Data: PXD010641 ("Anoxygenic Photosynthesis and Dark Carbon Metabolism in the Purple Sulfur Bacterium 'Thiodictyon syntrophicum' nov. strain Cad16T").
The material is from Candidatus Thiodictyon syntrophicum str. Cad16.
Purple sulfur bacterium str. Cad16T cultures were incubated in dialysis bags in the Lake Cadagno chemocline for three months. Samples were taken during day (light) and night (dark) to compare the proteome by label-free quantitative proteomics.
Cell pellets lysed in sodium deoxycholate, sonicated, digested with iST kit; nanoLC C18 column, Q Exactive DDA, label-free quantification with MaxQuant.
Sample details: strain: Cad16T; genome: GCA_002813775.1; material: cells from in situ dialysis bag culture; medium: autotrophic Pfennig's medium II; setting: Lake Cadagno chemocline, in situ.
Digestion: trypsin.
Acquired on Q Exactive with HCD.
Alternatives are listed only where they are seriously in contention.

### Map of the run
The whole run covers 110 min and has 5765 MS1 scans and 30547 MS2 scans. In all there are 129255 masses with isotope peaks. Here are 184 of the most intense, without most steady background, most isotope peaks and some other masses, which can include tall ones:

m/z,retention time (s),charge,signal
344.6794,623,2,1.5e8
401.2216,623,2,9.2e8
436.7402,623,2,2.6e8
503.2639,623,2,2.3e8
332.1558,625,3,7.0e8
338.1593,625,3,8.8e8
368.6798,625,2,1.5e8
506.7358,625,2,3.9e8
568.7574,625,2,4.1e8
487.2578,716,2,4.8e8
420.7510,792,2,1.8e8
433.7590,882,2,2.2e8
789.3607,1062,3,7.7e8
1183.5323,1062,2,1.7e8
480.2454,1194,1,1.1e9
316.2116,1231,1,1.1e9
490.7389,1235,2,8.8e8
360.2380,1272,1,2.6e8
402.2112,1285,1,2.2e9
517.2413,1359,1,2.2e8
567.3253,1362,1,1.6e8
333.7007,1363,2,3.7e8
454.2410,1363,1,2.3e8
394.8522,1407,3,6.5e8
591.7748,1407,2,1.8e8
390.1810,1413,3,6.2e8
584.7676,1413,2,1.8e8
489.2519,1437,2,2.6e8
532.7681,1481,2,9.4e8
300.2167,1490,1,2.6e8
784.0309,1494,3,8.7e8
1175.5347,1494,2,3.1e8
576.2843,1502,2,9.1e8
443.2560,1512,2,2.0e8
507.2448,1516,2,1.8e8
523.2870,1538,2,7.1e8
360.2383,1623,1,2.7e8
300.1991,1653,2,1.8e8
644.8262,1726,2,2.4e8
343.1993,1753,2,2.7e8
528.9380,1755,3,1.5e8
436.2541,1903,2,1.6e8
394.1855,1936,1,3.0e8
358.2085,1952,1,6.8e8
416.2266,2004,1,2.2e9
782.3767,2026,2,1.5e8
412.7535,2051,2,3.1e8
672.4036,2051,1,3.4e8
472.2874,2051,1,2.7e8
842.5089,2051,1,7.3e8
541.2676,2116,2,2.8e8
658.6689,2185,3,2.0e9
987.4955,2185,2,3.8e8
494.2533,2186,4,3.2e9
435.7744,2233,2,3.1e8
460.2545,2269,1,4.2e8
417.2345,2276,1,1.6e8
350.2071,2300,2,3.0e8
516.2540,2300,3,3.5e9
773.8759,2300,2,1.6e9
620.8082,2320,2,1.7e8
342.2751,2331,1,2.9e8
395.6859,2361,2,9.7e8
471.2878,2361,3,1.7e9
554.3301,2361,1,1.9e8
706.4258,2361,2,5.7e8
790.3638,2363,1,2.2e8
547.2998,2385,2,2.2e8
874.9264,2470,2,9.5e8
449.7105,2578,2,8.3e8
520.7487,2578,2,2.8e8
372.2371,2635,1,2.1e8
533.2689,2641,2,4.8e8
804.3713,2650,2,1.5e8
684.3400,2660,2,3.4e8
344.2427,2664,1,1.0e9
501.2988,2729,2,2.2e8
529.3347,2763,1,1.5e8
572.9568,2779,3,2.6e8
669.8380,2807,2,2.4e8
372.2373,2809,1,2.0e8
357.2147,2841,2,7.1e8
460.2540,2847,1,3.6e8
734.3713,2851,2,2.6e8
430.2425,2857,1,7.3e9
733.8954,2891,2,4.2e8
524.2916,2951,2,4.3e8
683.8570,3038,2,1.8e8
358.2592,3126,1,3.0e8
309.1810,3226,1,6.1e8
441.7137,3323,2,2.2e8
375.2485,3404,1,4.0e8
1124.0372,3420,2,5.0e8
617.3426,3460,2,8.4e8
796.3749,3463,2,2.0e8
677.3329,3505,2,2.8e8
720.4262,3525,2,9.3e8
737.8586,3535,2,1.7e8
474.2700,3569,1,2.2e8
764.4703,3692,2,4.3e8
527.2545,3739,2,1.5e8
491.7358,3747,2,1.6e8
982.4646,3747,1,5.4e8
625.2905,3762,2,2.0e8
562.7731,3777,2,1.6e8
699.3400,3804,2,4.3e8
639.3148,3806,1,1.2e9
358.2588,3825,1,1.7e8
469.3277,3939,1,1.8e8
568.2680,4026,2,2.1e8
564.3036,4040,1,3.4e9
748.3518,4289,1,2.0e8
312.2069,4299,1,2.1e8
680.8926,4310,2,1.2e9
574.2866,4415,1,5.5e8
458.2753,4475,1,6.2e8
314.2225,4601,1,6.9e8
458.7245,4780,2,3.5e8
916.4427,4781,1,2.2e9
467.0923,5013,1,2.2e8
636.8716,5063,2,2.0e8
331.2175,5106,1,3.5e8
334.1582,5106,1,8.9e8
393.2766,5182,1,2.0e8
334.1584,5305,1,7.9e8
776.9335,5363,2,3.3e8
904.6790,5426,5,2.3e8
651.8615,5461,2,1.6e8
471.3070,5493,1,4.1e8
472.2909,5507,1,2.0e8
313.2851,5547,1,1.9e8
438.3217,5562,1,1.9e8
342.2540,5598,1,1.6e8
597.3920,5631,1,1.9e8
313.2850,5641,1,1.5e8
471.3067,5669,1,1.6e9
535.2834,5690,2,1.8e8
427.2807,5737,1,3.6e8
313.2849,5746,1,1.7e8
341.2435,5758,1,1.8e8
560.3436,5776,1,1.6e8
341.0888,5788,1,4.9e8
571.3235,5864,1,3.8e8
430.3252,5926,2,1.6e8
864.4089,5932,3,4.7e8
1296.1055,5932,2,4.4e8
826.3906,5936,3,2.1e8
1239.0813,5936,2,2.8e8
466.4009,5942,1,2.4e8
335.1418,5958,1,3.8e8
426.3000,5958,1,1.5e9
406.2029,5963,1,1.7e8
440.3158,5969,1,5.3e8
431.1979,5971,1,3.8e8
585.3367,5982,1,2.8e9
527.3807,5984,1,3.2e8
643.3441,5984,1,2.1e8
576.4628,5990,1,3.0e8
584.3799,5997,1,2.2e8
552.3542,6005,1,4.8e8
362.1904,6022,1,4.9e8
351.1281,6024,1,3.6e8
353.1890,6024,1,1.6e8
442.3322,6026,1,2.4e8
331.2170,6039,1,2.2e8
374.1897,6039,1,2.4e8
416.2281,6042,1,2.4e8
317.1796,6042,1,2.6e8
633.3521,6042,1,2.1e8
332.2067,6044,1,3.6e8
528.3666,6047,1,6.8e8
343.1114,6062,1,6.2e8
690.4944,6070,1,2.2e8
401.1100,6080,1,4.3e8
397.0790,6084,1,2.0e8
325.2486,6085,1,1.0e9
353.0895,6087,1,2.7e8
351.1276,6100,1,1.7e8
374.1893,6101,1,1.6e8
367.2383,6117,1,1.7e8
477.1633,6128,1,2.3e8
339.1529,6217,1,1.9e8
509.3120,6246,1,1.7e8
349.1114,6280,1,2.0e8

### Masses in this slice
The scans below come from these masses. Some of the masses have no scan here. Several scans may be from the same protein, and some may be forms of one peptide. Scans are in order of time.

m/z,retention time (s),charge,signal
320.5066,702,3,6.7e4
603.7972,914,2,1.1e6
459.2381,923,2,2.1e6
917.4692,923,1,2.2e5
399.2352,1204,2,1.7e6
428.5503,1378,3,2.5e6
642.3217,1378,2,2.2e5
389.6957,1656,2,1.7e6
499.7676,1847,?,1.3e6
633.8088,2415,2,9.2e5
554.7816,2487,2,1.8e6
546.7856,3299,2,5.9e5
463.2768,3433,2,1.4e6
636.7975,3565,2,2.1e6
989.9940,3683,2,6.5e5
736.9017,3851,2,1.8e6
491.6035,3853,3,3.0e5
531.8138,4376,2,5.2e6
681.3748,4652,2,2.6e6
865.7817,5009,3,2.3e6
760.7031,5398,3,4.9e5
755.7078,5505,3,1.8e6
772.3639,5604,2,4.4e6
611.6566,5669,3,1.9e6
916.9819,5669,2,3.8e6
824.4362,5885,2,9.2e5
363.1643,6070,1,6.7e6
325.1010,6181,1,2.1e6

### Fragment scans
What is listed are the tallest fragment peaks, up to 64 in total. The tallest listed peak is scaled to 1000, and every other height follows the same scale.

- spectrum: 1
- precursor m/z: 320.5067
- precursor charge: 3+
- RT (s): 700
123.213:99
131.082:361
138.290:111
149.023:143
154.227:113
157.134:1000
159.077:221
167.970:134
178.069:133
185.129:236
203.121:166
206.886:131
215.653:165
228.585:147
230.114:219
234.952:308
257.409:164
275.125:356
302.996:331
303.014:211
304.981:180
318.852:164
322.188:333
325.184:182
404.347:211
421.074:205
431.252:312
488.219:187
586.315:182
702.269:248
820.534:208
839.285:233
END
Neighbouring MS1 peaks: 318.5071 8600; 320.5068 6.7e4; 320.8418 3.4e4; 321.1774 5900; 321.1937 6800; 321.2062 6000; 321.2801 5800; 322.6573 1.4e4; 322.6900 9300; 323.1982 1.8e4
Ion assignments: nothing assigned
Likeliest peptide: none found

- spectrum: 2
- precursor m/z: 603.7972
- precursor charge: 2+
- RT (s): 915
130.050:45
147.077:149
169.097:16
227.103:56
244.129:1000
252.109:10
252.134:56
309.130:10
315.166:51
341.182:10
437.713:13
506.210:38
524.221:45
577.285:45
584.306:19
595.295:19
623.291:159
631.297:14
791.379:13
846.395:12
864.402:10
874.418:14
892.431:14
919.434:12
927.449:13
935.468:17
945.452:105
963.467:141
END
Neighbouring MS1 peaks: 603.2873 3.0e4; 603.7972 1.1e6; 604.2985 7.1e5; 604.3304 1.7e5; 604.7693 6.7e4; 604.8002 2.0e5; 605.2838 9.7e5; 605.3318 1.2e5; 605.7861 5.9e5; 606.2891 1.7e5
Ion assignments: y1-NH3 = 130.050; y1 = 147.077; int. PA = 169.097; y2-NH3 = 227.103; y2 = 244.129; b3 = 252.109; b4 = 309.130; y3 = 315.166; int. PATA = 341.182; b11-H2O(2+) = 437.713; b7-H2O = 506.210; b7 = 524.221; y6 = 584.306; a8 = 595.295; b8 = 623.291; b10 = 791.379; b11-H2O = 874.418; b11 = 892.431; a12 = 935.468; b12-H2O = 945.452; b12 = 963.467
Likeliest peptide: GGHGGGTVPATAPQ (very high)
From: Cytochrome d terminal oxidase subunit 1 (THSYN_18915, A0A2K8UB78, Candidatus Thiodictyon)

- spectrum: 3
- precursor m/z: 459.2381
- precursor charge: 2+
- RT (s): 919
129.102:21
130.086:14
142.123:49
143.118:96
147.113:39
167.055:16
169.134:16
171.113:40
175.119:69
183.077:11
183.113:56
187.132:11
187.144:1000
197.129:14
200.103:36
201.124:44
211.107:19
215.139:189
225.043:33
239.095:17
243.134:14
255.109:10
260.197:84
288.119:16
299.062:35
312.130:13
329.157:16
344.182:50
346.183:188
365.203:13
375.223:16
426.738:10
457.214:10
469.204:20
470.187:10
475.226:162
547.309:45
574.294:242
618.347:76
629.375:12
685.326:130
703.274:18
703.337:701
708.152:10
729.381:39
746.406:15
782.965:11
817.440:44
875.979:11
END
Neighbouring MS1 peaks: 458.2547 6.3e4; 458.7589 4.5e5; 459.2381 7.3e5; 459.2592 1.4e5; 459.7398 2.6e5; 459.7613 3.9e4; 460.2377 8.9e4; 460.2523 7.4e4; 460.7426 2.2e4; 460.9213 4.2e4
Ion assignments: y1 = 175.119; a2 = 187.144; b2-H2O = 197.129; b2 = 215.139; int. IE = 243.134; y3-NH3 = 329.157; b3 = 344.182; y3 = 346.183; y4-H2O = 457.214; y4 = 475.226; y5 = 574.294; y6-H2O = 685.326; y6 = 703.337
Likeliest peptide: TIEVEGNR (very high)
From: Glutathione-disulfide reductase (THSYN_16980, A0A2K8UA64, Candidatus Thiodictyon)
Looks chimeric with: VAQATADLK, 2+, precursor 458.76. Ions: y1 = 147.113; b2 = 171.113; y2 = 260.197; y3 = 375.223; y5 = 547.309; y6 = 618.347; y7 = 746.406; y8 = 817.440

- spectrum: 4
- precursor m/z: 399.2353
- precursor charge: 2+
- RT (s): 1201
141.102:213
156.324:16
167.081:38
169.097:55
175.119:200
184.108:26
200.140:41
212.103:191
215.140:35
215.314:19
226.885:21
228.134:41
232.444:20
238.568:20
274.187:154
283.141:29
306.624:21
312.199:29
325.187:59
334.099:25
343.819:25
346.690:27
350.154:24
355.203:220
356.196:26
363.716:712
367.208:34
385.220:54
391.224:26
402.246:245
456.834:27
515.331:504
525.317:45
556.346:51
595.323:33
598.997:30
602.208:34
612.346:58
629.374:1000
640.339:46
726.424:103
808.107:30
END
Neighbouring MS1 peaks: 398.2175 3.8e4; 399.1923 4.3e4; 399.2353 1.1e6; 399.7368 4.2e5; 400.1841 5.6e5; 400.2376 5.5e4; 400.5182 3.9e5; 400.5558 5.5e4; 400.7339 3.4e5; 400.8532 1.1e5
Ion assignments: nothing assigned
Likeliest peptide: not identified

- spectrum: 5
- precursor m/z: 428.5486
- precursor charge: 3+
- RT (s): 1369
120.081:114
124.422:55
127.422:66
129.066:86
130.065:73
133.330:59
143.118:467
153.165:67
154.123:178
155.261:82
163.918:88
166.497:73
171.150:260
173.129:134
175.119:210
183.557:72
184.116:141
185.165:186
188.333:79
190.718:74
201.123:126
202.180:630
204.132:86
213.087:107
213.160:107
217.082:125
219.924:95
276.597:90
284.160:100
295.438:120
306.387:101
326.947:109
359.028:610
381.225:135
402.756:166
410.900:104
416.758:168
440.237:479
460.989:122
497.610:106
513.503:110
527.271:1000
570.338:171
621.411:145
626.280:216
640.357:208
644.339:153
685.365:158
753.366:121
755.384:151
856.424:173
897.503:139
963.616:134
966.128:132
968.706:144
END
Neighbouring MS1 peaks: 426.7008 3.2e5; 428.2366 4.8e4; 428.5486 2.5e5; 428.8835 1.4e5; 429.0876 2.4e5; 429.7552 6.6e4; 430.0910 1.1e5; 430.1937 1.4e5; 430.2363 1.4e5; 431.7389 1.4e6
Ion assignments: y1 = 175.119; y4 = 440.237; y5 = 527.271; b6-H2O = 626.280; y6 = 640.357; y7 = 755.384; y8 = 856.424
Likeliest peptide: QEGITDISGHAR (very high)
From: Glutathione-disulfide reductase (THSYN_16980, A0A2K8UA64, Candidatus Thiodictyon)

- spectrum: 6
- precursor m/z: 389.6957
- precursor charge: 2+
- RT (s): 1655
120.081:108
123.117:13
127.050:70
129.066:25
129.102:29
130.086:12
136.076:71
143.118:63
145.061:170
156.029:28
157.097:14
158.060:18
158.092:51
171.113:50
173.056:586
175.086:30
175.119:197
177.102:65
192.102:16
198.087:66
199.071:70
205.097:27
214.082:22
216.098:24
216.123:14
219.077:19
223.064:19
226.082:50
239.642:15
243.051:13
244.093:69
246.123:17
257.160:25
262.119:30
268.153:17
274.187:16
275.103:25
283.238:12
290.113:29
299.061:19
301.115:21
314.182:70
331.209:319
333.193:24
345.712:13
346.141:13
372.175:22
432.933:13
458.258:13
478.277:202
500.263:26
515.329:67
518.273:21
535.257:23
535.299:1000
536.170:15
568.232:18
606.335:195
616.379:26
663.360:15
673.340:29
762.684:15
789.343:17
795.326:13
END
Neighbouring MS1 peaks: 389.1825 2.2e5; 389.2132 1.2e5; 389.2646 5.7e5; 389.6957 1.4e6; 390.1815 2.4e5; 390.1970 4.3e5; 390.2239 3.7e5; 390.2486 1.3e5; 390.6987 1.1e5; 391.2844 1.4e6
Ion assignments: imm(F) = 120.081; int. GA = 129.066; int. GV-CO = 129.102; a2 = 145.061; int. GV = 157.097; y1-NH3 = 158.092; b2 = 173.056; y1 = 175.119; int. GF-CO = 177.102; int. GF = 205.097; a3 = 216.098; b3-H2O = 226.082; y4(2+) = 239.642; b3 = 244.093; y2-NH3 = 257.160; int. GFG = 262.119; y5(2+) = 268.153; y2 = 274.187; b4 = 301.115; y3-NH3 = 314.182; y3 = 331.209; y4 = 478.277; y5-NH3 = 518.273; y5 = 535.299; y6 = 606.335; y7 = 663.360
Likeliest peptide: DGAGFGVR (very high)
From: Glutathione-disulfide reductase (THSYN_16980, A0A2K8UA64, Candidatus Thiodictyon)

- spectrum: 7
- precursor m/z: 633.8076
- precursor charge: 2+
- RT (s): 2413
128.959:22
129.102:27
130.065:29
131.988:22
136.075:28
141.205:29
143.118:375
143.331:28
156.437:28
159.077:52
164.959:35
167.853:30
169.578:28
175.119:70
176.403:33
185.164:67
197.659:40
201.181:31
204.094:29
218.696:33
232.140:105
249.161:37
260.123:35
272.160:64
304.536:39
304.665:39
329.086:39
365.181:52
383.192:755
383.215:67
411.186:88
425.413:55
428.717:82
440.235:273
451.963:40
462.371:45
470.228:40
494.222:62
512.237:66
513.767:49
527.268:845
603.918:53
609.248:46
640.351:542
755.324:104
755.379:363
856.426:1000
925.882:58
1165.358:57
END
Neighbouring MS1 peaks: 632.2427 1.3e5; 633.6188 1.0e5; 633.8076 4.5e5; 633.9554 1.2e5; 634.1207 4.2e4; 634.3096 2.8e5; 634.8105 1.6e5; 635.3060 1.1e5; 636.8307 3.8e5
Against scan 5, this peptide measures about 17.02 Da lighter. Shared peaks include scan 5's y1, y4, y5, y6, y7 and y8.
Ion assignments: y1 = 175.119; int. GIT = 272.160; a4 = 383.192; y3 = 383.215; b4 = 411.186; y8(2+) = 428.717; y4 = 440.235; b5-H2O = 494.222; b5 = 512.237; y10(2+) = 513.767; y5 = 527.268; b6-H2O = 609.248; y6 = 640.351; y7 = 755.379; y8 = 856.426
Likeliest peptide: [Gln->pyro-Glu]-QEGITDISGHAR (very high)
From: Glutathione-disulfide reductase (THSYN_16980, A0A2K8UA64, Candidatus Thiodictyon)

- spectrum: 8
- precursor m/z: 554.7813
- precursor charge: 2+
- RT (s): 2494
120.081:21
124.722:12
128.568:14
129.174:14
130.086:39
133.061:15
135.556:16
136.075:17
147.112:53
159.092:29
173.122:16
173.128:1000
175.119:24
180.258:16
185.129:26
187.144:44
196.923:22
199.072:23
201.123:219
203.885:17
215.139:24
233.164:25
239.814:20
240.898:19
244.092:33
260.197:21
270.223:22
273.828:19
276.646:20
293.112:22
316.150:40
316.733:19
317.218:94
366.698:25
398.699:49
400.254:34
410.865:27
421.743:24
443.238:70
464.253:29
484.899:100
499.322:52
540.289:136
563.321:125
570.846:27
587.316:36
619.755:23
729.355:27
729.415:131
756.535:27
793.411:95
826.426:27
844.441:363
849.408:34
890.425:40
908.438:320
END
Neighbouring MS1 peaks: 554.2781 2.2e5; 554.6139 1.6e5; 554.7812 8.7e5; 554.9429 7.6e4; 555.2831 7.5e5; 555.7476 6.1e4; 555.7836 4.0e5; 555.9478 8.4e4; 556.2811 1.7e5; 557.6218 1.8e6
Ion assignments: y1-NH3 = 130.086; y1 = 147.112; a2 = 173.128; b2 = 201.123; y2 = 260.197; b3 = 316.150; y3 = 317.218; y4-CH4SO = 400.254; y4 = 464.253; y5-CH4SO = 499.322; y5 = 563.321; y7-CH4SO = 729.415; y7 = 793.411; y8-CH4SO = 844.441; y8-H2O = 890.425; y8 = 908.438
Likeliest peptide: SLDTEVM[Oxidation]GLK (very high)
From: Cytochrome d terminal oxidase subunit 1 (THSYN_18915, A0A2K8UB78, Candidatus Thiodictyon)

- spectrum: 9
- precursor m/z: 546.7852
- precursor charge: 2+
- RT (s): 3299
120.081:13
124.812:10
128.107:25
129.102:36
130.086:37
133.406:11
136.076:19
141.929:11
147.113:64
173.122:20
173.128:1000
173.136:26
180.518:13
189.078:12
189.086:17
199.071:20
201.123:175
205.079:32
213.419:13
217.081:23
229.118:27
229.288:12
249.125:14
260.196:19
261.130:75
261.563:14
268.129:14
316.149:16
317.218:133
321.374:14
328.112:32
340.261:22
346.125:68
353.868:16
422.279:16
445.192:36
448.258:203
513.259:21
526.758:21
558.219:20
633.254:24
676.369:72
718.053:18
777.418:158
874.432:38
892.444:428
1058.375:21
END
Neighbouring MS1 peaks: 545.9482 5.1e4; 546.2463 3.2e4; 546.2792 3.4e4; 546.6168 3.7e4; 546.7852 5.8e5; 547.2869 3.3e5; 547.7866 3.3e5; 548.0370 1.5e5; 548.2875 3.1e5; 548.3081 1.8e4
Against scan 8, the neutral mass is about 15.99 Da lighter. The peaks in common include scan 8's b2, b3, y1, y2 and y3. Moved by the same mass: that scan's y4 to 448.258, y7 to 777.418, y8 to 892.444.
Ion assignments: y1-H2O = 129.102; y1-NH3 = 130.086; y1 = 147.113; a2 = 173.128; int. DT-CO = 189.086; int. DT-H2O = 199.071; b2 = 201.123; int. DT = 217.081; int. LD = 229.118; y2 = 260.196; b3 = 316.149; y3 = 317.218; int. DTE-H2O = 328.112; int. DTE = 346.125; int. DTEV = 445.192; y4 = 448.258; y6 = 676.369; y7 = 777.418; y8-H2O = 874.432; y8 = 892.444
Likeliest peptide: SLDTEVMGLK (very high)
From: Cytochrome d terminal oxidase subunit 1 (THSYN_18915, A0A2K8UB78, Candidatus Thiodictyon)

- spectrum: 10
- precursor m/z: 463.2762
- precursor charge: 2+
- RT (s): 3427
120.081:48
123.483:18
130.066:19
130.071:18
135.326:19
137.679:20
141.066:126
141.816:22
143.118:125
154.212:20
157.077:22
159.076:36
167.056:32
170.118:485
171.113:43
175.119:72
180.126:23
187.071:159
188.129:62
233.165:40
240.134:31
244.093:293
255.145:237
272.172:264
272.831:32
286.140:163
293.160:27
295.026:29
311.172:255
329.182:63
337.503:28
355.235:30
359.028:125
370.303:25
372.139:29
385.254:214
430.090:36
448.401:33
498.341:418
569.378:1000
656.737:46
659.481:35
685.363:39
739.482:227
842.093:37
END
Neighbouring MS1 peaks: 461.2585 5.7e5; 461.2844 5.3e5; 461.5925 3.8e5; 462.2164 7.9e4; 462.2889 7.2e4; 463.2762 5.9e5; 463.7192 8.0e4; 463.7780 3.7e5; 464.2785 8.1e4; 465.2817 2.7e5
Ion assignments: int. GL-CO = 143.118; a2 = 159.076; int. GL = 171.113; y1 = 175.119; b2 = 187.071; b3 = 244.093; y2-NH3 = 255.145; y2 = 272.172; int. DGL = 286.140; int. GLAL = 355.235; y3 = 385.254; y4 = 498.341; y5 = 569.378; y7 = 739.482
Likeliest peptide: ADGLALIPR (very high)
From: Glutathione-disulfide reductase (THSYN_16980, A0A2K8UA64, Candidatus Thiodictyon)

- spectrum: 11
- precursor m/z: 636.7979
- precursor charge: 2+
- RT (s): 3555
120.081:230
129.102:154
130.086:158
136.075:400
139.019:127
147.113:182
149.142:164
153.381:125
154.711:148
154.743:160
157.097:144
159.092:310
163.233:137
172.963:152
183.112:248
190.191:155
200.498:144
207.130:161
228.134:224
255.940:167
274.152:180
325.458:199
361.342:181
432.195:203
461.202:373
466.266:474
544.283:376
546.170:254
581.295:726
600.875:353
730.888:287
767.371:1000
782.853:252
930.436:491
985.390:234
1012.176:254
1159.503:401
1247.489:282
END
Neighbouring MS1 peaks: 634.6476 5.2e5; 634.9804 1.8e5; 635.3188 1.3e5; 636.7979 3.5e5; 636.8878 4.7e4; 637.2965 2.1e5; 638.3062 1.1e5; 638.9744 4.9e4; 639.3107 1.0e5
Ion assignments: y1-H2O = 129.102; y1-NH3 = 130.086; imm(Y) = 136.075; y1 = 147.113; imm(W) = 159.092; b2 = 228.134; y4 = 466.266; y5 = 581.295; y6 = 767.371; y7 = 930.436; y9 = 1159.503
Likeliest peptide: INDYWDGYVK (very high)
From: Glutathione-disulfide reductase (THSYN_16980, A0A2K8UA64, Candidatus Thiodictyon)

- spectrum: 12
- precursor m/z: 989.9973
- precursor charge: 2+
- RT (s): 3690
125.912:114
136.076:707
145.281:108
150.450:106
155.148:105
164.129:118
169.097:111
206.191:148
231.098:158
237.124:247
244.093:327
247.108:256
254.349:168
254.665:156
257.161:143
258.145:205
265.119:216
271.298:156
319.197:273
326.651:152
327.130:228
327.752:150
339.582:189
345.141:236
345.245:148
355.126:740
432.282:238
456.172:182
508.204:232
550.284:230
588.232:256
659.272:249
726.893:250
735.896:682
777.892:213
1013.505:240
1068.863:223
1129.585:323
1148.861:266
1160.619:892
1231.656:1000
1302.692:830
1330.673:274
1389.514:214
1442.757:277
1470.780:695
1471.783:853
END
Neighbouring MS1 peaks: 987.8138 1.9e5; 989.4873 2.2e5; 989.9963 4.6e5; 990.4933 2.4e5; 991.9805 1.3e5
Ion assignments: imm(Y) = 136.076; int. PA = 169.097; int. TE = 231.098; a2 = 237.124; int. EN = 244.093; b2-H2O = 247.108; b2 = 265.119; y3 = 319.197; int. TEN-H2O = 327.130; int. TEN = 345.141; y4 = 432.282; b4 = 508.204; b5-NH3 = 588.232; b6-NH3 = 659.272; y14-H2O(2+) = 726.893; y14(2+) = 735.896; y10 = 1160.619; y11 = 1231.656; y12 = 1302.692; y14 = 1470.780; y14 iso1 = 1471.783
Likeliest peptide: YTENPAAATEEQIQLATK as its M+1 isotope (high)
From: Cytochrome d terminal oxidase subunit 1 (THSYN_18915, A0A2K8UB78, Candidatus Thiodictyon)

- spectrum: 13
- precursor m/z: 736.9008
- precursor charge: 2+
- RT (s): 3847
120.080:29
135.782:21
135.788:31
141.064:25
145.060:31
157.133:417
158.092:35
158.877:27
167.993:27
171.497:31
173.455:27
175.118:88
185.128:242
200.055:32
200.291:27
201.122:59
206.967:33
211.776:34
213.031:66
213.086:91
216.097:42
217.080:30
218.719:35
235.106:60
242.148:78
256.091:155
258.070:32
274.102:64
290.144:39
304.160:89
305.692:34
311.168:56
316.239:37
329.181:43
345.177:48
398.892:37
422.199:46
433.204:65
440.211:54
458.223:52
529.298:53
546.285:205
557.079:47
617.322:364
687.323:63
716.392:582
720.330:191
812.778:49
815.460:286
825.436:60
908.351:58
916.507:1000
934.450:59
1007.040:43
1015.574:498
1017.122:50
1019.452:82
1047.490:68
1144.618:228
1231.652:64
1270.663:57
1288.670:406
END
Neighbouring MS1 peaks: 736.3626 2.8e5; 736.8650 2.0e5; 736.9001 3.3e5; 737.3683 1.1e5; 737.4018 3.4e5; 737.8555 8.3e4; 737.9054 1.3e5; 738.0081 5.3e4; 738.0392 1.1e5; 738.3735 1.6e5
Ion assignments: int. GS = 145.060; a2 = 157.133; y1-NH3 = 158.092; y1 = 175.118; b2 = 185.128; int. VT = 201.122; int. SE = 217.080; b3 = 242.148; int. GSE-H2O = 256.091; int. GSE = 274.102; y2 = 304.160; b4-H2O = 311.168; b4 = 329.181; y3 = 433.204; b5-H2O = 440.211; b5 = 458.223; y4 = 546.285; y5 = 617.322; y6 = 716.392; y7 = 815.460; y8 = 916.507; y9 = 1015.574; y10 = 1144.618; y11 = 1231.652; y12-H2O = 1270.663; y12 = 1288.670
Likeliest peptide: ALGSEVTVVALEER (very high)
From: Glutathione-disulfide reductase (THSYN_16980, A0A2K8UA64, Candidatus Thiodictyon)

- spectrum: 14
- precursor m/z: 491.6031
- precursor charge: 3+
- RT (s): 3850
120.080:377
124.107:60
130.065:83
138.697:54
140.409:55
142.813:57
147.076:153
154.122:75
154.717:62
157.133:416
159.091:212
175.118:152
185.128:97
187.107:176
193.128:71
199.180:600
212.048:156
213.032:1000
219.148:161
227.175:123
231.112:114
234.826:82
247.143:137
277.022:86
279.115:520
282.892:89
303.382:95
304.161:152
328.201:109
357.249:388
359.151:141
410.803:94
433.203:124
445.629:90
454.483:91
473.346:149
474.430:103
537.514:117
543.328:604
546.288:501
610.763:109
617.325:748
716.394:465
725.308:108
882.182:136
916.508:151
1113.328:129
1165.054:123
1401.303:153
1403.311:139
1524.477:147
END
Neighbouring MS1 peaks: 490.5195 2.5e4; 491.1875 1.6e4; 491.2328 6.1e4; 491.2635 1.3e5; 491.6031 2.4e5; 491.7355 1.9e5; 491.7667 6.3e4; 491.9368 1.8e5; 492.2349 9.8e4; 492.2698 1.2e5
Same neutral mass as scan 13, at another charge and at about the same time. Recurring here: scan 13's b2, y1, y2, y3, y4, y5, y6 and y8.
Ion assignments: a2 = 157.133; y1 = 175.118; b2 = 185.128; y2 = 304.161; y3 = 433.203; y4 = 546.288; y5 = 617.325; y6 = 716.394; y8 = 916.508
Likeliest peptide: ALGSEVTVVALEER (very high)
From: Glutathione-disulfide reductase (THSYN_16980, A0A2K8UA64, Candidatus Thiodictyon)

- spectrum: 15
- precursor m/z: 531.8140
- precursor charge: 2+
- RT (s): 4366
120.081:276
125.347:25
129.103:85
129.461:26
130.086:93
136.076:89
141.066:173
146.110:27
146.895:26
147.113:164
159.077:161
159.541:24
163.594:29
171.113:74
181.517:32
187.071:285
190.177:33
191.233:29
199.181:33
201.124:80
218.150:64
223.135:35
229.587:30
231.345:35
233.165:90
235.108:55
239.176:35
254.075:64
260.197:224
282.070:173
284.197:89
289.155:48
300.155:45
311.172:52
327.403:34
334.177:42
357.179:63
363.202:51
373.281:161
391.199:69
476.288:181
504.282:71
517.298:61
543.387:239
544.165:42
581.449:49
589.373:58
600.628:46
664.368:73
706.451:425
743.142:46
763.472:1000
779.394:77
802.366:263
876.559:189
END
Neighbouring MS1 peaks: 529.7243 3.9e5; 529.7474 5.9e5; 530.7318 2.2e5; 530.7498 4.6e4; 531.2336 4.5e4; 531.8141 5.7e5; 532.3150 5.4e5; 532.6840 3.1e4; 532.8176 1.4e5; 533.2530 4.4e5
Ion assignments: y1-H2O = 129.103; y1-NH3 = 130.086; imm(Y) = 136.076; y1 = 147.113; a2 = 159.077; int. LG = 171.113; b2 = 187.071; y2 = 260.197; int. GLL = 284.197; b3 = 300.155; int. LGY = 334.177; b4 = 357.179; y3 = 373.281; int. LGYG = 391.199; y5 = 543.387; y6 = 706.451; y7 = 763.472; y8 = 876.559
Likeliest peptide: ADLGYGLLLK (very high)
From: Cytochrome d terminal oxidase subunit 1 (THSYN_18915, A0A2K8UB78, Candidatus Thiodictyon)

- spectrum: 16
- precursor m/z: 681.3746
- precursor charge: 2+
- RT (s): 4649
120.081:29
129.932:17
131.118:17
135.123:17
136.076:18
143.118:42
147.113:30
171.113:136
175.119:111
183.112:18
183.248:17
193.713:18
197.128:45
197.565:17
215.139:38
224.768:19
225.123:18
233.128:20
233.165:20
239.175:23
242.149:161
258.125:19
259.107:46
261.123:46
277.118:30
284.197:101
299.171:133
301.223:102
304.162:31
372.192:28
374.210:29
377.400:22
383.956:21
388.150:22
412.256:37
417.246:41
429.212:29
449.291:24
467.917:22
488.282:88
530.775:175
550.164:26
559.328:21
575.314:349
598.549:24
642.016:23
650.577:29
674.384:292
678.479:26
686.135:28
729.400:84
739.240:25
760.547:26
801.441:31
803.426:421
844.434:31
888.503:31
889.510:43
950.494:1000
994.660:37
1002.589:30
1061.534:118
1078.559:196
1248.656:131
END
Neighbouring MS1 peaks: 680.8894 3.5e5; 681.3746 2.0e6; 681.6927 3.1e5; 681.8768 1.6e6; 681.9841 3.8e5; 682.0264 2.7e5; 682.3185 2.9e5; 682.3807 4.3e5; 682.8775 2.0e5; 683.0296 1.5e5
Ion assignments: imm(F) = 120.081; a2 = 143.118; b2 = 171.113; y1 = 175.119; int. LQ = 242.149; int. FE-H2O = 259.107; int. FE = 277.118; b3 = 284.197; int. GLQ = 299.171; y2 = 304.162; b4 = 412.256; y3 = 417.246; y4 = 488.282; y9-H2O(2+) = 530.775; b5 = 559.328; y5 = 575.314; y6 = 674.384; y7 = 803.426; y8 = 950.494; y9-NH3 = 1061.534; y9 = 1078.559; y11 = 1248.656
Likeliest peptide: LGLQFEVSALER (very high)
From: Glutathione-disulfide reductase (THSYN_16980, A0A2K8UA64, Candidatus Thiodictyon)

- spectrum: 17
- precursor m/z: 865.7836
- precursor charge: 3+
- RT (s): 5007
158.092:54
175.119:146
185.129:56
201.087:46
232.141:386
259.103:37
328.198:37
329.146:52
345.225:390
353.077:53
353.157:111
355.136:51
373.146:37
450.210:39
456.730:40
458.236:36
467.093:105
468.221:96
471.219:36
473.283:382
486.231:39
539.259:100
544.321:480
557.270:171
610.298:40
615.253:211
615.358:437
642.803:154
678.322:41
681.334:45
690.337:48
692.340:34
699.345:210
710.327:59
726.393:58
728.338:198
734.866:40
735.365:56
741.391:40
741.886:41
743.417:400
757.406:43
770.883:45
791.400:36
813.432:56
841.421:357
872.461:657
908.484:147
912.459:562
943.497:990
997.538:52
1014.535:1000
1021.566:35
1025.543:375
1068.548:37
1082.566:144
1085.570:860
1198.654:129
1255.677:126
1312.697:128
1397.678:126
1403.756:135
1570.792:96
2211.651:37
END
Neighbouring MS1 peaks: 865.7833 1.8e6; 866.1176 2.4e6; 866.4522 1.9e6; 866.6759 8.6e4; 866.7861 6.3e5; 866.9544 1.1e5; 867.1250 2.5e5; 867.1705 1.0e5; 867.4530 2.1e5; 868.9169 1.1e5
Ion assignments: y1-NH3 = 158.092; y1 = 175.119; int. IA = 185.129; int. AE = 201.087; y2 = 232.141; int. GGGS = 259.103; y3-NH3 = 328.198; int. AEQ = 329.146; y3 = 345.225; b3 = 353.157; b8(2+) = 456.730; y4 = 473.283; y5 = 544.321; b5 = 615.253; y6 = 615.358; b15-H2O(2+) = 690.337; b15(2+) = 699.345; b6-H2O = 710.327; y7-NH3 = 726.393; b6 = 728.338; y7 = 743.417; b17(2+) = 791.400; b7 = 841.421; y8 = 872.461; b8 = 912.459; y9 = 943.497; y10 = 1014.535; b9 = 1025.543; y11-NH3 = 1068.548; b10 = 1082.566; y11 = 1085.570; y12 = 1198.654; y13 = 1255.677; y14 = 1312.697; b15 = 1397.678; y18 = 1570.792
Likeliest peptide: SQHFDLIAIGGGSGGLAAAEQAAQLGR (very high)
From: Glutathione-disulfide reductase (THSYN_16980, A0A2K8UA64, Candidatus Thiodictyon)

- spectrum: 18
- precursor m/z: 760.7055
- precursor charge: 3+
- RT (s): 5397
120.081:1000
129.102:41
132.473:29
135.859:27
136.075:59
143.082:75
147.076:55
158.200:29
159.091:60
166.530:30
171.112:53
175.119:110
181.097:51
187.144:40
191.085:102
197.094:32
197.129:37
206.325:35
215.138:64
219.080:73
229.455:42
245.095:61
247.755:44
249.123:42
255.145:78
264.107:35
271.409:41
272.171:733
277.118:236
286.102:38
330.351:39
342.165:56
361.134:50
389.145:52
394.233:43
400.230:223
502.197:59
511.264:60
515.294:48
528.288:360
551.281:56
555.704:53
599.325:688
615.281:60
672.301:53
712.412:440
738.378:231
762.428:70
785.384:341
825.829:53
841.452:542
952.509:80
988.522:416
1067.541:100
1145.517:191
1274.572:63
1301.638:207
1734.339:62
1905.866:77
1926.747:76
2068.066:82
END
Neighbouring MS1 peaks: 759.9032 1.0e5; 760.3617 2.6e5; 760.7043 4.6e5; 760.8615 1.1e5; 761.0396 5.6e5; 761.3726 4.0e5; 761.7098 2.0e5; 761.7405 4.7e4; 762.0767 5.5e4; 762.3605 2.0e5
Ion assignments: imm(F) = 120.081; int. LG = 171.112; y1 = 175.119; b2-CH4SO = 181.097; int. IT-CO = 187.144; int. IT-H2O = 197.129; int. IT = 215.138; b2 = 245.095; int. FE-CO = 249.123; y2-NH3 = 255.145; y2 = 272.171; int. FE = 277.118; int. TSDG = 361.134; y3 = 400.230; b5 = 502.197; y4-NH3 = 511.264; y4 = 528.288; b6-CH4SO = 551.281; y5 = 599.325; b6 = 615.281; b7 = 672.301; y6 = 712.412; b8 = 785.384; y7 = 841.452; y8 = 988.522; b12 = 1145.517; b13-H2O = 1274.572
Likeliest peptide: M[Oxidation]PGAELGITSDGFFELAQQPR (very high)
From: Glutathione-disulfide reductase (THSYN_16980, A0A2K8UA64, Candidatus Thiodictyon)

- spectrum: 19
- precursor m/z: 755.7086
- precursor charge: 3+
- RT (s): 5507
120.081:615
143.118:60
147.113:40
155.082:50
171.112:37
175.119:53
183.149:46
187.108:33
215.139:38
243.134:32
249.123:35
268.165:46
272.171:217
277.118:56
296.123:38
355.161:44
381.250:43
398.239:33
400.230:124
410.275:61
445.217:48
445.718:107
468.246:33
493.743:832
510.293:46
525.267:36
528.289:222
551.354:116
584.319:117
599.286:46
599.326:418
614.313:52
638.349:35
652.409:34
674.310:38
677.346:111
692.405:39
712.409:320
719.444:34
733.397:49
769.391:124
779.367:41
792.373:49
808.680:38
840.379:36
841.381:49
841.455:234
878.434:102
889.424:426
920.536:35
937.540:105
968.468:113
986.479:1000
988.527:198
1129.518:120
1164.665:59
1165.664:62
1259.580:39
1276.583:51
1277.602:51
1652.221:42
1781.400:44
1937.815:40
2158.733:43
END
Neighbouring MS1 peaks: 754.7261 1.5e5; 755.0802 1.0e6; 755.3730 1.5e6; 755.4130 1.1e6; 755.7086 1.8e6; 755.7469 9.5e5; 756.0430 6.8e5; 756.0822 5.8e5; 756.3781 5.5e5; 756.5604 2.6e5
Ion assignments: imm(F) = 120.081; y1 = 175.119; y2 = 272.171; int. PGAE = 355.161; y3 = 400.230; int. PGAEL = 468.246; int. PGAELG = 525.267; y4 = 528.289; b6 = 599.286; y5 = 599.326; y6 = 712.409; b8 = 769.391; y7 = 841.455; y8 = 988.527; b12 = 1129.518; b13 = 1276.583
Likeliest peptide: MPGAELGITSDGFFELAQQPR as its M+1 isotope (very high)
From: Glutathione-disulfide reductase (THSYN_16980, A0A2K8UA64, Candidatus Thiodictyon)

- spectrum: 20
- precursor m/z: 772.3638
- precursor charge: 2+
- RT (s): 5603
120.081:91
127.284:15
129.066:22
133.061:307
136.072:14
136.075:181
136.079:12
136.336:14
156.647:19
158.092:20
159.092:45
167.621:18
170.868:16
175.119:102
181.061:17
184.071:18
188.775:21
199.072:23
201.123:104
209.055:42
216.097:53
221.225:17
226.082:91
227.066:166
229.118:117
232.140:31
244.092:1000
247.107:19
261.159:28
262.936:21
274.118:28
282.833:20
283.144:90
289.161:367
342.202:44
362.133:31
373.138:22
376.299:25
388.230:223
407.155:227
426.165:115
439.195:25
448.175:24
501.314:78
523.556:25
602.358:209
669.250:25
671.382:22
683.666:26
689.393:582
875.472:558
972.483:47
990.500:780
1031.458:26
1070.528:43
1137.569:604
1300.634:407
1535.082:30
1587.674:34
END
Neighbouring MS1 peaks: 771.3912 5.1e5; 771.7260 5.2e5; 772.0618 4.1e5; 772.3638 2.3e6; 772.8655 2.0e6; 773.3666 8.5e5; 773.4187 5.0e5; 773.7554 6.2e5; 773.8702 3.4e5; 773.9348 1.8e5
Ion assignments: imm(F) = 120.081; imm(Y) = 136.075; y1-NH3 = 158.092; imm(W) = 159.092; y1 = 175.119; a2 = 216.097; b2-H2O = 226.082; b2-NH3 = 227.066; y2 = 232.140; b2 = 244.092; int. WS = 274.118; y3 = 289.161; y4 = 388.230; b3 = 407.155; int. YFD = 426.165; int. QYF = 439.195; y5 = 501.314; y6 = 602.358; b5 = 669.250; y7-H2O = 671.382; y7 = 689.393; y8 = 875.472; y9-H2O = 972.483; y9 = 990.500; y10 = 1137.569; y11 = 1300.634
Likeliest peptide: DQYFDWSTLVGGR (very high)
From: Glutathione-disulfide reductase (THSYN_16980, A0A2K8UA64, Candidatus Thiodictyon)

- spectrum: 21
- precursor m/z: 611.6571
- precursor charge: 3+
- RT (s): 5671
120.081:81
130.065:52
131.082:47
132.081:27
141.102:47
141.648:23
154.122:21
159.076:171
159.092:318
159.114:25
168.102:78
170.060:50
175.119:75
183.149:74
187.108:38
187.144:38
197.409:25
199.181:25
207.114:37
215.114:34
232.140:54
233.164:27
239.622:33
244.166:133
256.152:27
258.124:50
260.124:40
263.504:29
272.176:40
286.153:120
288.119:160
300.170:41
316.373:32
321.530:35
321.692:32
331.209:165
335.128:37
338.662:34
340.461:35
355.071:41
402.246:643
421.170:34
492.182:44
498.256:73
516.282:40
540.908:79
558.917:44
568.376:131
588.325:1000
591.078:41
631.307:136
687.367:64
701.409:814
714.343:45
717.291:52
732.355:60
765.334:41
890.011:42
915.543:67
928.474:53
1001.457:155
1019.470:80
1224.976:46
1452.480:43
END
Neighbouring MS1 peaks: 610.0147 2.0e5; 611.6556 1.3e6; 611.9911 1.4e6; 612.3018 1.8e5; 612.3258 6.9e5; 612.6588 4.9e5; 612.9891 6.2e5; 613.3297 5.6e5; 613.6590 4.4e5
Ion assignments: imm(F) = 120.081; a2 = 131.082; b2 = 159.076; imm(W) = 159.092; y1 = 175.119; y2-NH3 = 215.114; y2 = 232.140; int. WA = 258.124; a3 = 260.124; int. IW-CO = 272.176; y5-NH3(2+) = 286.153; b3 = 288.119; int. IW = 300.170; y3 = 331.209; y4 = 402.246; int. TGFD = 421.170; b5 = 498.256; int. PLTGF = 516.282; y5 = 588.325; int. PLTGFD = 631.307; y6 = 701.409; y8 = 915.543; b10-H2O = 1001.457; b10 = 1019.470
Likeliest peptide: TGEPLTGFDTIIWAVGR (very high)
From: Glutathione-disulfide reductase (THSYN_16980, A0A2K8UA64, Candidatus Thiodictyon)

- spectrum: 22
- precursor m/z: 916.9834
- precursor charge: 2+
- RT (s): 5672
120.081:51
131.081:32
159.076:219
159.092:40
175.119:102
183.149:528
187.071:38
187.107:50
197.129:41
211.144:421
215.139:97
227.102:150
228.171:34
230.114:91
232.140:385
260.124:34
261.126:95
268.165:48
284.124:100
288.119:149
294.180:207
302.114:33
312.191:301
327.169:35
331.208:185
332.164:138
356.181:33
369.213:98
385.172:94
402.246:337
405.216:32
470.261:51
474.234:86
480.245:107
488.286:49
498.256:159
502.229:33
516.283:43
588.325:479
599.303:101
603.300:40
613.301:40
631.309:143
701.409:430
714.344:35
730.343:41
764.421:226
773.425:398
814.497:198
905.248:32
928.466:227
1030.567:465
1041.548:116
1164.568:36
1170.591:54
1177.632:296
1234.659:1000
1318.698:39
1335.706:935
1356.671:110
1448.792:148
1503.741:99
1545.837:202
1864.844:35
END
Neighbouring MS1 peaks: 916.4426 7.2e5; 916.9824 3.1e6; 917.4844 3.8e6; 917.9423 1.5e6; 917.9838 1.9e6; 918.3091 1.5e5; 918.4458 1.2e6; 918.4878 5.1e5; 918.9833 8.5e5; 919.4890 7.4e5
The same neutral mass as scan 21, in a different charge state and at about the same time. Recurring here: scan 21's b3, b5, y1, y2, y3, y4, y5 and y6.
Ion assignments: imm(F) = 120.081; a2 = 131.081; b2 = 159.076; imm(W) = 159.092; y1 = 175.119; int. PL-CO = 183.149; int. GE = 187.071; int. LT-H2O = 197.129; int. PL = 211.144; int. LT = 215.139; int. EP = 227.102; y2 = 232.140; a3 = 260.124; int. GEP = 284.124; b3 = 288.119; int. PLT-H2O = 294.180; int. PLT = 312.191; y3 = 331.208; int. PLTG = 369.213; b4 = 385.172; y4 = 402.246; a5 = 470.261; b5-H2O = 480.245; b5 = 498.256; int. PLTGF = 516.283; y5 = 588.325; b6 = 599.303; int. PLTGFD = 631.309; y6 = 701.409; y14-H2O(2+) = 764.421; y14(2+) = 773.425; y7 = 814.497; y9 = 1030.567; y10 = 1177.632; y11 = 1234.659; y12 = 1335.706; y13 = 1448.792; y14 = 1545.837
Likeliest peptide: TGEPLTGFDTIIWAVGR (very high)
From: Glutathione-disulfide reductase (THSYN_16980, A0A2K8UA64, Candidatus Thiodictyon)
Looks chimeric with: M[Oxidation]LAFWELPLDNWQR, 2+, precursor 917.95. Ions: b2 = 261.126; b3 = 332.164; y4 = 603.300; y7 = 928.466; y8 = 1041.548; y9 = 1170.591; y10 = 1356.671; y11 = 1503.741

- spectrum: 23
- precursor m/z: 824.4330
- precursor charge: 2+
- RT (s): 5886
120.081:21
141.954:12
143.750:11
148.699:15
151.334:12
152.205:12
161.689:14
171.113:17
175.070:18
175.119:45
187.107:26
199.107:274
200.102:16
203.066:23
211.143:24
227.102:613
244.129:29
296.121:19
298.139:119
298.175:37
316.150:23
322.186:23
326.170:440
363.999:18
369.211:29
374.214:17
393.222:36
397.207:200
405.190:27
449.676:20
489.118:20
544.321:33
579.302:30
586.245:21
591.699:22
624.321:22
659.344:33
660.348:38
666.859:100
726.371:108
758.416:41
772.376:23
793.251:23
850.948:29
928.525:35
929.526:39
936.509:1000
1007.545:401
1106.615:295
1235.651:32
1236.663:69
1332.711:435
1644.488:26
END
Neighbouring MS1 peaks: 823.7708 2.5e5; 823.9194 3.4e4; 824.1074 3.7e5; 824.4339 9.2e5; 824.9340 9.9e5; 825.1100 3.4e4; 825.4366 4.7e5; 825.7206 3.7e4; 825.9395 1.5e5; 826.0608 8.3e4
Ion assignments: imm(F) = 120.081; int. VA = 171.113; a2 = 175.070; y1 = 175.119; int. PE-CO = 199.107; b2 = 203.066; int. IP = 211.143; int. PE = 227.102; b3-H2O = 298.139; int. SIP = 298.175; b3 = 316.150; y2 = 322.186; int. PEV = 326.170; y3 = 393.222; int. PEVA = 397.207; int. FWA = 405.190; y4 = 579.302; y11(2+) = 666.859; y5 = 726.371; y7 = 936.509; y8 = 1007.545; y9 = 1106.615; y10 = 1235.651; y11 = 1332.711
Likeliest peptide: DSIPEVAPIFWAFR (very high)
From: Cytochrome d terminal oxidase subunit 1 (THSYN_18915, A0A2K8UB78, Candidatus Thiodictyon)

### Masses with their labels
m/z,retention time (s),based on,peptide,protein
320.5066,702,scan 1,unknown,-
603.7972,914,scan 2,GGHGGGTVPATAPQ,Cytochrome d terminal oxidase subunit 1 (A0A2K8UB78)
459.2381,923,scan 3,TIEVEGNR,Glutathione-disulfide reductase (A0A2K8UA64)
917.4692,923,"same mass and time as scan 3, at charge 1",TIEVEGNR,Glutathione-disulfide reductase (A0A2K8UA64)
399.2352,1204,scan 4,unknown,-
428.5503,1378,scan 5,QEGITDISGHAR,Glutathione-disulfide reductase (A0A2K8UA64)
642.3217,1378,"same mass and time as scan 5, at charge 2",QEGITDISGHAR,Glutathione-disulfide reductase (A0A2K8UA64)
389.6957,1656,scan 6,DGAGFGVR,Glutathione-disulfide reductase (A0A2K8UA64)
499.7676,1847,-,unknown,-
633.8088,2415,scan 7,[Gln->pyro-Glu]-QEGITDISGHAR,Glutathione-disulfide reductase (A0A2K8UA64)
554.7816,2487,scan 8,SLDTEVM[Oxidation]GLK,Cytochrome d terminal oxidase subunit 1 (A0A2K8UB78)
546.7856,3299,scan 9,SLDTEVMGLK,Cytochrome d terminal oxidase subunit 1 (A0A2K8UB78)
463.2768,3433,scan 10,ADGLALIPR,Glutathione-disulfide reductase (A0A2K8UA64)
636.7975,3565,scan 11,INDYWDGYVK,Glutathione-disulfide reductase (A0A2K8UA64)
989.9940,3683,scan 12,YTENPAAATEEQIQLATK as its M+1 isotope,Cytochrome d terminal oxidase subunit 1 (A0A2K8UB78)
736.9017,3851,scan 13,ALGSEVTVVALEER,Glutathione-disulfide reductase (A0A2K8UA64)
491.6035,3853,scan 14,ALGSEVTVVALEER,Glutathione-disulfide reductase (A0A2K8UA64)
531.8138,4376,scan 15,ADLGYGLLLK,Cytochrome d terminal oxidase subunit 1 (A0A2K8UB78)
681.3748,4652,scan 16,LGLQFEVSALER,Glutathione-disulfide reductase (A0A2K8UA64)
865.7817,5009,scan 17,SQHFDLIAIGGGSGGLAAAEQAAQLGR,Glutathione-disulfide reductase (A0A2K8UA64)
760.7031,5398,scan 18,M[Oxidation]PGAELGITSDGFFELAQQPR,Glutathione-disulfide reductase (A0A2K8UA64)
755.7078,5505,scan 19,MPGAELGITSDGFFELAQQPR as its M+1 isotope,Glutathione-disulfide reductase (A0A2K8UA64)
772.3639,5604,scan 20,DQYFDWSTLVGGR,Glutathione-disulfide reductase (A0A2K8UA64)
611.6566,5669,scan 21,TGEPLTGFDTIIWAVGR,Glutathione-disulfide reductase (A0A2K8UA64)
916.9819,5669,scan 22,TGEPLTGFDTIIWAVGR,Glutathione-disulfide reductase (A0A2K8UA64)
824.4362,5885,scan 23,DSIPEVAPIFWAFR,Cytochrome d terminal oxidase subunit 1 (A0A2K8UB78)
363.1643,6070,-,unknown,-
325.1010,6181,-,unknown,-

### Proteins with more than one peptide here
- Scans 2, 8, 9, 12, 15 and 23: 5 peptides of Cytochrome d terminal oxidase subunit 1 (THSYN_18915, A0A2K8UB78, Candidatus Thiodictyon). These scans cover residues 301-310, 351-360, 362-393 and 529-542 of its 546 residues.
- Scans 3, 5, 6, 7, 10, 11, 13, 14, 16, 17, 18, 19, 20, 21 and 22: 11 peptides of Glutathione-disulfide reductase (THSYN_16980, A0A2K8UA64, Candidatus Thiodictyon). These scans cover residues 2-28, 65-72, 75-87, 94-115, 121-128, 147-167, 187-200, 224-235 and 237-262 of its 459 residues.